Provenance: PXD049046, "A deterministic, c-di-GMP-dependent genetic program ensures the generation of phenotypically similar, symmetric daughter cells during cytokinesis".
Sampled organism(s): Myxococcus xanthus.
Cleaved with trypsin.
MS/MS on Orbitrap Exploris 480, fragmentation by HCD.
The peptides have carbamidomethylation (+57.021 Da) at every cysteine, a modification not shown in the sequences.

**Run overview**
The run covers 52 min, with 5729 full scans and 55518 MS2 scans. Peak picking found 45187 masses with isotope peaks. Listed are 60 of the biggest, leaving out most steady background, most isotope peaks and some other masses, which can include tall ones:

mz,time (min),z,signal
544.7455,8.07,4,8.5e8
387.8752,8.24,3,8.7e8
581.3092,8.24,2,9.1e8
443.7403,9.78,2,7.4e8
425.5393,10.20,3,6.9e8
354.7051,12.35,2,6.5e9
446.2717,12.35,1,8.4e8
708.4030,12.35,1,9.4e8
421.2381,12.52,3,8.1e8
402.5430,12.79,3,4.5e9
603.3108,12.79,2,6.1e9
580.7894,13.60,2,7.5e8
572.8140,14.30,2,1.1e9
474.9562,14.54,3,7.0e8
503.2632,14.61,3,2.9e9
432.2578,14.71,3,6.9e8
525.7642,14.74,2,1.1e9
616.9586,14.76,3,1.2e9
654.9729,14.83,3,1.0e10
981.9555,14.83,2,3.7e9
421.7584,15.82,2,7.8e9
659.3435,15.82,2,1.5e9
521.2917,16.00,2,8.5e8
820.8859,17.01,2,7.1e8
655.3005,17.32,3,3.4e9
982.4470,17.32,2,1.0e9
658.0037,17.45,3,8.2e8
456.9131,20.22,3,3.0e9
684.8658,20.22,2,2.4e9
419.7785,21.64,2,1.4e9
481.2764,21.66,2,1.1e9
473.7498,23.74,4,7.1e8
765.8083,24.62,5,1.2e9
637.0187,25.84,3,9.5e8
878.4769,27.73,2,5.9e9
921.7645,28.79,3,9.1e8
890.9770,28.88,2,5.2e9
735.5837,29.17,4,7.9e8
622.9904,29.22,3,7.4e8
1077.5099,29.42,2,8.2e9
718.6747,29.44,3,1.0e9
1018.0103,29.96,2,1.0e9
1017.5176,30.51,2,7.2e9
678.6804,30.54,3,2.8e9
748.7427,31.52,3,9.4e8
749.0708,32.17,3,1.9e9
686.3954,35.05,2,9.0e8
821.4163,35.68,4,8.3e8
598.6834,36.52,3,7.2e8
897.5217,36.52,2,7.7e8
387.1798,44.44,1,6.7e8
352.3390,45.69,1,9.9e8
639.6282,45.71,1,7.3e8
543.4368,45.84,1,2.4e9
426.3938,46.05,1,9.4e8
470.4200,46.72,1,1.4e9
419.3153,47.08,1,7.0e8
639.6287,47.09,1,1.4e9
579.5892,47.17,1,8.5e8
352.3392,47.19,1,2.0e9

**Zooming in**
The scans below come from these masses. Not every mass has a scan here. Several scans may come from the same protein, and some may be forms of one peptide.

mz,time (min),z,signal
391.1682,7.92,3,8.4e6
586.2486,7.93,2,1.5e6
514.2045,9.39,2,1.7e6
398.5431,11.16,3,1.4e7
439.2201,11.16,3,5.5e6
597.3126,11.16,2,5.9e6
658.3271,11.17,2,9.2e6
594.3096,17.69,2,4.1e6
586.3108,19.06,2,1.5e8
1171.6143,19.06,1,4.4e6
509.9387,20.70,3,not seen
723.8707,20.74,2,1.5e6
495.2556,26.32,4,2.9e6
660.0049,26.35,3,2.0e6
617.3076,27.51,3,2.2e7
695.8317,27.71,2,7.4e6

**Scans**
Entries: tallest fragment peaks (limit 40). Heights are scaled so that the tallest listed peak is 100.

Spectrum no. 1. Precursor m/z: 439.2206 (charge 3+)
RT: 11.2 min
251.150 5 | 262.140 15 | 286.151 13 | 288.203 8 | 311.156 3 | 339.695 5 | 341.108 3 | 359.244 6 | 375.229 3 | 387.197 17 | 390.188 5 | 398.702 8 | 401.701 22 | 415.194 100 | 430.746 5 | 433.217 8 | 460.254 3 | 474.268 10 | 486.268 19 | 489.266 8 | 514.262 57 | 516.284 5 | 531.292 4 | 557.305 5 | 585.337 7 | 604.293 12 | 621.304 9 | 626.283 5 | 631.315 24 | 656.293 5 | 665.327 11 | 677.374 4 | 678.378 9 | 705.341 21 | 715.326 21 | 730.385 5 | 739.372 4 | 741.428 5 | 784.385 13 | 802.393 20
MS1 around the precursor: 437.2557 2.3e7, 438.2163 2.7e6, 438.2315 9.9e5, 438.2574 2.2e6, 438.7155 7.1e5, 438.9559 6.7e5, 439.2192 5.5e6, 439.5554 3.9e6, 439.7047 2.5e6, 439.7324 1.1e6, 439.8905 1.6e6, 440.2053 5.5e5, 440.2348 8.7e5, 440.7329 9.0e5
Fragment annotation: {"y2 +DK": 262.140, "y4 +NL": 489.266, "y5 +D": 604.293, "y6 +T": 705.341, "y7 +P": 802.393, "y7++": 401.701, "b2 +RE": 286.151, "b3 +E": 415.194, "b4 +V": 514.262, "y7-H2O": 784.385, "a3": 387.197, "a4": 486.268, "precursor-H2O+++": 433.217, "PTDNLD internal": 656.293}
Leading candidate: REEVPTDNLDK
Match confidence: very high

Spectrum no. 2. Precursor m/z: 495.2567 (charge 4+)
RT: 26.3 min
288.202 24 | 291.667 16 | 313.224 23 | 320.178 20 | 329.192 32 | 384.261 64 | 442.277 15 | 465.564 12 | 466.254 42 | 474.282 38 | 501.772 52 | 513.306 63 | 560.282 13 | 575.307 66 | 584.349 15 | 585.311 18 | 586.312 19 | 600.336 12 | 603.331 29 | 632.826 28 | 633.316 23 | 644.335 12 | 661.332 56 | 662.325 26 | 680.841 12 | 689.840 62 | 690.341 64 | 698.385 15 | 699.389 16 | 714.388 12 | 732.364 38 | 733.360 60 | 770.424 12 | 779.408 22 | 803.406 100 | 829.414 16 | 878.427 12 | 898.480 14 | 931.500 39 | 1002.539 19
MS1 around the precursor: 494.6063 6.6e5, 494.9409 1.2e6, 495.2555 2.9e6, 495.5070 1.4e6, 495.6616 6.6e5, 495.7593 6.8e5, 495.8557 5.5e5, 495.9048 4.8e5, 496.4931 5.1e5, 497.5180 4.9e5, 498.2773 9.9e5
Fragment annotation: {"y2 +LR": 288.202, "y3 +W": 474.282, "y4 +E": 603.331, "y5 +E": 732.364, "y6 +A": 803.406, "y7 +K": 931.500, "y7++": 466.254, "y8 +A": 1002.539, "y8++": 501.772, "y9++ +F": 575.307, "y10++ +D": 632.826, "y11++ +G": 661.332, "y12++ +G": 689.840, "y13++ +S": 733.360, "b3 +KAL": 313.224, "b4 +A": 384.261, "b5 +E": 513.306, "b6 +S": 600.336, "b8 +GG": 714.388, "b9 +D": 829.414, "y4-H2O": 585.311, "y12-H2O++": 680.841, "b6-H2O++": 291.667, "b7-H2O++": 320.178, "y12++ isotope": 690.341}
Leading candidate: KALAESGGDFAKAEEWLR
Match confidence: very high

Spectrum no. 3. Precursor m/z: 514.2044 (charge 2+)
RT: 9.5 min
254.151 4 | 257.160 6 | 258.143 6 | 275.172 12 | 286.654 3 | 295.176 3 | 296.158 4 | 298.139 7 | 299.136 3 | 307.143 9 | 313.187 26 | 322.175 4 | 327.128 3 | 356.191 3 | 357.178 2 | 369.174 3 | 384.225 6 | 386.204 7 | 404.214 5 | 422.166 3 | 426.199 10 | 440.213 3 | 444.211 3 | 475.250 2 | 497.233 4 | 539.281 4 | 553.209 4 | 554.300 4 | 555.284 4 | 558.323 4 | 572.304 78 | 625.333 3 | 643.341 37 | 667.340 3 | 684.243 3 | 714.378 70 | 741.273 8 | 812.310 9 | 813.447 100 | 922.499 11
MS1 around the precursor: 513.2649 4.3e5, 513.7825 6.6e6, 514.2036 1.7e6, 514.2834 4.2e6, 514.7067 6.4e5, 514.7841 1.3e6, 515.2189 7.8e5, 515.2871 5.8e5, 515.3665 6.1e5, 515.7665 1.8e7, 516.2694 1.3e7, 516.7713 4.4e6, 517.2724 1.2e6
Fragment annotation: {"y2 +CK": 307.143, "y3 +D": 422.166, "y4 +M": 553.209, "y5 +M": 684.243, "y6 +G": 741.273, "y7 +A": 812.310, "b4-NH3": 327.128}
Leading candidate: TNAGMMDCK
Match confidence: high
Probable second peptide in the scan: NVVAAPAEQK/2 at m/z 513.78, with y2 275.172, b3 313.187, b4 384.225, y3 404.214, y4 475.250, y5 572.304, y6 643.341, y7 714.378, y8 813.447

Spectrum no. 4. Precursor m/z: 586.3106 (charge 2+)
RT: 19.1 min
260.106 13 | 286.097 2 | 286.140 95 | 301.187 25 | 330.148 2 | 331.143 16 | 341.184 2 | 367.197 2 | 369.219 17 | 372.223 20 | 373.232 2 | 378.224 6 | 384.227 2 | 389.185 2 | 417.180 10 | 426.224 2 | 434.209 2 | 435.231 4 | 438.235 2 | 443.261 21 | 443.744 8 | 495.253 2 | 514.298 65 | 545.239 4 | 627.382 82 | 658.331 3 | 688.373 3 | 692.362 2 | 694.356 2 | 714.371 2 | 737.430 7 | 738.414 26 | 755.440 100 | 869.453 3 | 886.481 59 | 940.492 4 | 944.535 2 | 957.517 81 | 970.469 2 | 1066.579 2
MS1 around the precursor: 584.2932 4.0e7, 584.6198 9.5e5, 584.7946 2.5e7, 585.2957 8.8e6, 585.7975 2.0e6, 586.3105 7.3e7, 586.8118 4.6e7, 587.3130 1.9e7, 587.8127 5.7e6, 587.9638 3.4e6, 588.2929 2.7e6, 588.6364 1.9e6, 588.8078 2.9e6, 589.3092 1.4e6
Fragment annotation: {"y3 +GPK": 301.187, "y4 +A": 372.223, "y5 +A": 443.261, "y6 +A": 514.298, "y7 +I": 627.382, "y8 +Q": 755.440, "y8++": 378.224, "y9 +M": 886.481, "y9++": 443.744, "y10 +A": 957.517, "b3 +DVA": 286.140, "b4 +M": 417.180, "b5 +Q": 545.239, "y8-NH3": 738.414, "y9-NH3": 869.453, "y9-NH3++": 435.231, "y10-NH3": 940.492, "a4": 389.185, "MQ internal": 260.106, "AMQ internal": 331.143, "QIAA internal": 384.227}
Leading candidate: DVAMQIAAAGPK
Match confidence: very high

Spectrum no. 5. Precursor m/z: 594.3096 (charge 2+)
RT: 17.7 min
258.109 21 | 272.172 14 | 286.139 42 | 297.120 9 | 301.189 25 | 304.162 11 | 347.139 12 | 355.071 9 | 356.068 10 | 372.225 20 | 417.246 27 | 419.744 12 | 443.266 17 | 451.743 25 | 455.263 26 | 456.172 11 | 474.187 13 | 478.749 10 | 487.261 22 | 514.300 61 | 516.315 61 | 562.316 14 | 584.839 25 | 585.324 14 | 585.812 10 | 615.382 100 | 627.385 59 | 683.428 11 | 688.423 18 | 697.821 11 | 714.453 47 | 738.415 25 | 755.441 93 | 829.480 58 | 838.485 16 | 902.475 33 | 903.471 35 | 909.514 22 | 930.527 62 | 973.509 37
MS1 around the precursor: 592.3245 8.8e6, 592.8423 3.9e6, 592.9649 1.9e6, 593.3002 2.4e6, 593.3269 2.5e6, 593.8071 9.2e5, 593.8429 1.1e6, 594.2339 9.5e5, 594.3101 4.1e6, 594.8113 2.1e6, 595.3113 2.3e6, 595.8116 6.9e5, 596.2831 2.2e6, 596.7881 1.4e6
Compared with scan 4, this peptide measures about 16.00 Da heavier. The peaks in common include scan 4's b3, y3, y4, y5, y6, y7 and y8. Shifted by that mass, divided by the ion's charge: scan 4's y9 to 902.475, y9++ to 451.743, y10 to 973.509.
Fragment annotation: {"y3 +GPK": 301.189, "y4 +A": 372.225, "y5 +A": 443.266, "y6 +A": 514.300, "y7 +I": 627.385, "y8 +Q": 755.441, "y9 +M(+15.99)": 902.475, "y9++": 451.743, "y10 +A": 973.509, "y10++": 487.261, "b3 +DVA": 286.139, "y8-NH3": 738.415, "y9-CH4SO": 838.485, "y9-CH4SO++": 419.744, "y10-CH4SO": 909.514, "y10-CH4SO++": 455.263, "y10-NH3++": 478.749, "AM(+15.99)Q internal": 347.139, "y9 isotope": 903.471}
Leading candidate: DVAM(+15.99)QIAAAGPK
Match confidence: very high
Probable second peptide in the scan: AGETDVVVLER/2 at m/z 594.31, with b3 258.109, y2 304.162, y3 417.246, b5 474.187, y4 516.315, y5 615.382, y6 714.453, y7 829.480, y8 930.527

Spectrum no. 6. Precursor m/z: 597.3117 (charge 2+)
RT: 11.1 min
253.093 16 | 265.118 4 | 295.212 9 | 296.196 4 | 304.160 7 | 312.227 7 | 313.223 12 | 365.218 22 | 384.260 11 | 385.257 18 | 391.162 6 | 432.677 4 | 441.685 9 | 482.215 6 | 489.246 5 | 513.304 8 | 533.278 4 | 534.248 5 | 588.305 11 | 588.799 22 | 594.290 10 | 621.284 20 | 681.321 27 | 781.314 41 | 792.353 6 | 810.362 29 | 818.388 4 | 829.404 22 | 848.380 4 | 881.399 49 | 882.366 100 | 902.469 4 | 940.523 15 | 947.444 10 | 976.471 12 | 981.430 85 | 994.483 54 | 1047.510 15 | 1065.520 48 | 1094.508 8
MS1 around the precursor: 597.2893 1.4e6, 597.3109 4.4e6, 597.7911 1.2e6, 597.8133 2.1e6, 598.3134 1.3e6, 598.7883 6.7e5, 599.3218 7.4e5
Relative to scan 2, this peptide measures about 784.39 Da lighter. The peaks in common include scan 2's b3, b4, b5 and b9.
Fragment annotation: {"y3 +FAK": 365.218, "y6 +GGD": 594.290, "y7 +S": 681.321, "y8 +E": 810.362, "y9 +A": 881.399, "y10 +L": 994.483, "y11 +A": 1065.520, "b3 +KAL": 313.223, "b4 +A": 384.260, "b5 +E": 513.304, "b9": 829.404, "b10 +F": 976.471, "b11 +A": 1047.510, "y8-H2O": 792.353, "b3-H2O": 295.212, "b3-NH3": 296.196, "precursor-H2O++": 588.305, "precursor-NH3++": 588.799, "GDFA internal": 391.162}
Leading candidate: KALAESGGDFAK
Match confidence: very high

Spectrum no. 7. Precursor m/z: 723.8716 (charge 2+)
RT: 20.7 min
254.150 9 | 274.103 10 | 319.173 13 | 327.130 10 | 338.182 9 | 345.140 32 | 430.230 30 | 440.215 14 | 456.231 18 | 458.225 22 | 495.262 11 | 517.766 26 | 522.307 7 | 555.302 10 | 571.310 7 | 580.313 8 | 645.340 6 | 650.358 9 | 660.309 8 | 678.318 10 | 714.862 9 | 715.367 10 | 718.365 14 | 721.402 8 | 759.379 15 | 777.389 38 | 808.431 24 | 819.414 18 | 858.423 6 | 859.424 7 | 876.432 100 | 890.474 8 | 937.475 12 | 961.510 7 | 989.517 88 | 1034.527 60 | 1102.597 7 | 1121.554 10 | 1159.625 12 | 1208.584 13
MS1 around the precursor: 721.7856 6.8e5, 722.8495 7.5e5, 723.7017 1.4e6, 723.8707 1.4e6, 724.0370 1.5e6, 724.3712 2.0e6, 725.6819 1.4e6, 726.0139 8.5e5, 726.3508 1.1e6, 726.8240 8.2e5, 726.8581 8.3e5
Fragment annotation: {"y3 +SGR": 319.173, "y4 +H": 456.231, "y5 +V": 555.302, "y6 +Y": 718.365, "y7 +T": 819.414, "y8 +G": 876.432, "y9 +I": 989.517, "y9++": 495.262, "y10 +I": 1102.597, "y11 +G": 1159.625, "y11++": 580.313, "b4": 345.140, "b5 +I": 458.225, "b6 +I": 571.310, "y8-H2O": 858.423, "b4-H2O": 327.130, "b5-H2O": 440.215, "a5": 430.230, "precursor-H2O++": 714.862, "SEG internal": 274.103, "precursor-H2O++ isotope": 715.367, "y8-H2O isotope": 859.424}
Leading candidate: ASEGIIGTYVHSGR
Match confidence: very high

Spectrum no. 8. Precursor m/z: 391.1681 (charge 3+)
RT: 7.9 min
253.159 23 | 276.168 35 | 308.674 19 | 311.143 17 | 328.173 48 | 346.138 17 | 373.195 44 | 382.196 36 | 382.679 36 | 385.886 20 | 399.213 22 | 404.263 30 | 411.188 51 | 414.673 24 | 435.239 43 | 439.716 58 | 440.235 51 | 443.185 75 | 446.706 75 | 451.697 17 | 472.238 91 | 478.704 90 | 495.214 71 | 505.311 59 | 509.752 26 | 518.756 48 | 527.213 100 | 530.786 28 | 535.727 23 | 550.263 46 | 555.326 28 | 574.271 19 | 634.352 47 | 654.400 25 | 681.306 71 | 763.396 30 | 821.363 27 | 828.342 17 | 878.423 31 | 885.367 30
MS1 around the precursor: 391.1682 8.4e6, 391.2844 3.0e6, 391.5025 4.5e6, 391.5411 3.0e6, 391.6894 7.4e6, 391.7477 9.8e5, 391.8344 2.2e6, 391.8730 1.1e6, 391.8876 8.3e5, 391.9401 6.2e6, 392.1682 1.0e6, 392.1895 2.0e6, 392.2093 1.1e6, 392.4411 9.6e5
Fragment annotation: {"y3 +CKK": 435.239, "y4 +D": 550.263, "y5 +M": 681.306, "y6 +M(+15.99)": 828.342, "y6++": 414.673, "y7 +G": 885.367, "y7++": 443.185, "y8++ +A": 478.704, "y9++ +N": 535.727, "y7-CH4SO": 821.363, "y7-CH4SO++": 411.188, "y8-CH4SO++": 446.706, "y9-NH3++": 527.213}
Leading candidate: TNAGM(+15.99)MDCKK
Match confidence: high

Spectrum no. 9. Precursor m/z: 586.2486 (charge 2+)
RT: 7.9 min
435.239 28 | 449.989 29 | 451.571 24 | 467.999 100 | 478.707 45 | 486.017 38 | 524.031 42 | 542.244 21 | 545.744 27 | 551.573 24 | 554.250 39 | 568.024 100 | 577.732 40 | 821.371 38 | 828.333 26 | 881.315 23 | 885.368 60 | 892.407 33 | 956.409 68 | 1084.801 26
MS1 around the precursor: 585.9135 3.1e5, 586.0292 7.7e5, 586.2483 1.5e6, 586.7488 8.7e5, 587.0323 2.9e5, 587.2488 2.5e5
The same neutral mass as scan 8, at another charge and at about the same time. A modification may sit on another residue here, which would move the fragments between the two sites. Recurring here: scan 8's y3, y6, y7 and y8++.
Fragment annotation: {"y3 +CKK": 435.239, "y6 +MM(+15.99)D": 828.333, "y7 +G": 885.368, "y8 +A": 956.409, "y8++": 478.707, "y7-CH4SO": 821.371, "y8-CH4SO": 892.407, "precursor-CH4SO++": 554.250, "precursor-NH3++": 577.732}
Leading candidate: TNAGMM(+15.99)DCKK
Match confidence: low
Runners-up: TNAGM(+15.99)MDCKK [very low]
The doubt is over which residue is modified.

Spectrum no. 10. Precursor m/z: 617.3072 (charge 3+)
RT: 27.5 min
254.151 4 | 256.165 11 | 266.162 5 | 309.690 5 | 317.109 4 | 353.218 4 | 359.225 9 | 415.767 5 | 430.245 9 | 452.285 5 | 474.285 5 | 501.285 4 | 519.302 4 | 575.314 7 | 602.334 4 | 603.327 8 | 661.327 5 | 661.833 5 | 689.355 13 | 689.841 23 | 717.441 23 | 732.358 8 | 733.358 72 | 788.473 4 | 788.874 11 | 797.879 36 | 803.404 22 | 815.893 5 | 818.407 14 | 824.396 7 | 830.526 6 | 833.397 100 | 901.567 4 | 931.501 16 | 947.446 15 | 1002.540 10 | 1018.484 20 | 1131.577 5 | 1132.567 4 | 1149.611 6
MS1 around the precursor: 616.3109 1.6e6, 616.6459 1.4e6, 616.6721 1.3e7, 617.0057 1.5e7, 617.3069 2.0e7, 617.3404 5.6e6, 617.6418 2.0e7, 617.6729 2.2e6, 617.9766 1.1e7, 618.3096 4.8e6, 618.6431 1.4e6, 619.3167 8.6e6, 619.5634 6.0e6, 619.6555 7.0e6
Against scan 2, the neutral mass is about 128.10 Da lighter. Shared peaks include scan 2's y5, y6, y7, y8, y9++, y11++, y12++ and y13++. Shifted by that mass: scan 2's b4 to 256.165 (b3 here).
Fragment annotation: {"y3 +WLR": 474.285, "y4 +E": 603.327, "y5 +E": 732.358, "y6 +A": 803.404, "y7 +K": 931.501, "y8 +A": 1002.540, "y9 +F": 1149.611, "y9++": 575.314, "y11++ +GD": 661.327, "y12++ +G": 689.841, "y13++ +S": 733.358, "y14++ +E": 797.879, "y15++ +A": 833.397, "b3 +ALA": 256.165, "y9-NH3": 1132.567, "y14-H2O++": 788.874, "y15-H2O++": 824.396, "SGGD internal": 317.109, "y11++ isotope": 661.833}
Leading candidate: ALAESGGDFAKAEEWLR
Match confidence: very high
Probable second peptide in the scan: KHPGVVVIAEESTAWPK/3 at m/z 616.67, with b2 266.162, y3 430.245, y4 501.285, b5 519.302, y5 602.334, b7 717.441, y7 818.407, b8 830.526, b9 901.567, y8 947.446, y9 1018.484

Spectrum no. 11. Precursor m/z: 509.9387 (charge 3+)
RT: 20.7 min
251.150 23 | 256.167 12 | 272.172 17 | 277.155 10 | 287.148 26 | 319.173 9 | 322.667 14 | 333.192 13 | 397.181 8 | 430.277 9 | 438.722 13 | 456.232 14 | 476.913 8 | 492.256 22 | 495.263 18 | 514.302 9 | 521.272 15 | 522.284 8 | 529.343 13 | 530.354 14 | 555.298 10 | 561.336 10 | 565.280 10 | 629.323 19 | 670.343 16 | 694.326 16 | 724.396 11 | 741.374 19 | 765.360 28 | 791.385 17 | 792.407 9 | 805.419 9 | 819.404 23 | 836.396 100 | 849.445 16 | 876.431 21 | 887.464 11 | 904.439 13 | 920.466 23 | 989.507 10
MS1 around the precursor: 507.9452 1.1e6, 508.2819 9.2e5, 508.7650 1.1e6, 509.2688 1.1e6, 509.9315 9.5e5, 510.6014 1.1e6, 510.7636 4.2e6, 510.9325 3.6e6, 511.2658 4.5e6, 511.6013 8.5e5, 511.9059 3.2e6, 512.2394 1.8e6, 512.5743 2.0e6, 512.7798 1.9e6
Fragment annotation: {"y3 +SGR": 319.173, "y4 +H": 456.232, "y5 +V": 555.298, "y7 +TY": 819.404, "y8 +G": 876.431, "y8++": 438.722, "y9 +I": 989.507, "y9++": 495.263, "y14+++": 476.913, "y13-H2O++": 670.343, "b6-H2O": 521.272}
Leading candidate: VAS(-18.01)EGIIGTYVHSGR
Match confidence: very low
Runners-up: VASE(-18.01)GIIGTYVHSGR [very low]
The doubt is over which residue is modified.

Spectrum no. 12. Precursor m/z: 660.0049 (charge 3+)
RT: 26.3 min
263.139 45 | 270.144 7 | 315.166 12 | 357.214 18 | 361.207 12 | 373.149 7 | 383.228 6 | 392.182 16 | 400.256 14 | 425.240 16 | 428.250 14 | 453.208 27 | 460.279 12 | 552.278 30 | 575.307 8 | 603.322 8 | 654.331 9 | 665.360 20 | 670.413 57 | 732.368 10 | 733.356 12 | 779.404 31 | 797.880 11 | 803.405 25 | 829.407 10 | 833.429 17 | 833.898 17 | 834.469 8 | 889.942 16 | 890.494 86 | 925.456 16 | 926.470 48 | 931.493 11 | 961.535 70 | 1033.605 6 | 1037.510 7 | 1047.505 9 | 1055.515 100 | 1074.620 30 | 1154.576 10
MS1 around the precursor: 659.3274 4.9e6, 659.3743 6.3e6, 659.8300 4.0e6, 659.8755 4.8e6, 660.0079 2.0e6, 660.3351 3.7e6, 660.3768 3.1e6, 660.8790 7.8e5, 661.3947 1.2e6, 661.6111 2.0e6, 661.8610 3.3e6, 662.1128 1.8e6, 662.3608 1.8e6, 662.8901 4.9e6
Same neutral mass as scan 2, in a different charge state and at about the same time. Shared peaks include scan 2's b9, y4, y5, y6, y7, y9++ and y13++.
Fragment annotation: {"y4": 603.322, "y5 +E": 732.368, "y6 +A": 803.405, "y7 +K": 931.493, "y9++ +FA": 575.307, "y13++": 733.356, "y14++ +E": 797.880, "y16++ +LA": 889.942, "y17++ +A": 925.456, "b9": 829.407, "b11 +FA": 1047.505, "precursor-NH3+++": 654.331}
Leading candidate: KALAESGGDFAKAEEWLR
Match confidence: very high

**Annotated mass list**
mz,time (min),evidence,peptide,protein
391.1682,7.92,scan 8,TNAGM(+15.99)MDCKK,tsf
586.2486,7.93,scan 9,TNAGMM(+15.99)DCKK (site uncertain),tsf
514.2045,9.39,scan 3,TNAGMMDCK,tsf
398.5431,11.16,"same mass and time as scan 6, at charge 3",KALAESGGDFAK,tsf
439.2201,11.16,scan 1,REEVPTDNLDK,tsf
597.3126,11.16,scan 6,KALAESGGDFAK,tsf
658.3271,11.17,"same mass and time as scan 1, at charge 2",REEVPTDNLDK,tsf
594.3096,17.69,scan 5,DVAM(+15.99)QIAAAGPK,tsf
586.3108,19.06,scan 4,DVAMQIAAAGPK,tsf
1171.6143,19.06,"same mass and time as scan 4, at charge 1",DVAMQIAAAGPK,tsf
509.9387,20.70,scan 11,VAS(-18.01)EGIIGTYVHSGR (only a guess),"tsf, if the peptide is right"
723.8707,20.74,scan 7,ASEGIIGTYVHSGR,tsf
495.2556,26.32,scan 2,KALAESGGDFAKAEEWLR,tsf
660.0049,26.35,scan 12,KALAESGGDFAKAEEWLR,tsf
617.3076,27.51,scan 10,ALAESGGDFAKAEEWLR,tsf
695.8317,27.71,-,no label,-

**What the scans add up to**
- Scans 1, 2, 3, 4, 5, 6, 7, 8, 9, 10 and 12: 8 peptides of Elongation factor Ts (tsf, Q1D1I0). These scans cover residues 16-42, 57-70, 96-107 and 111-121 of its 217 residues. Scan 11 may belong here too.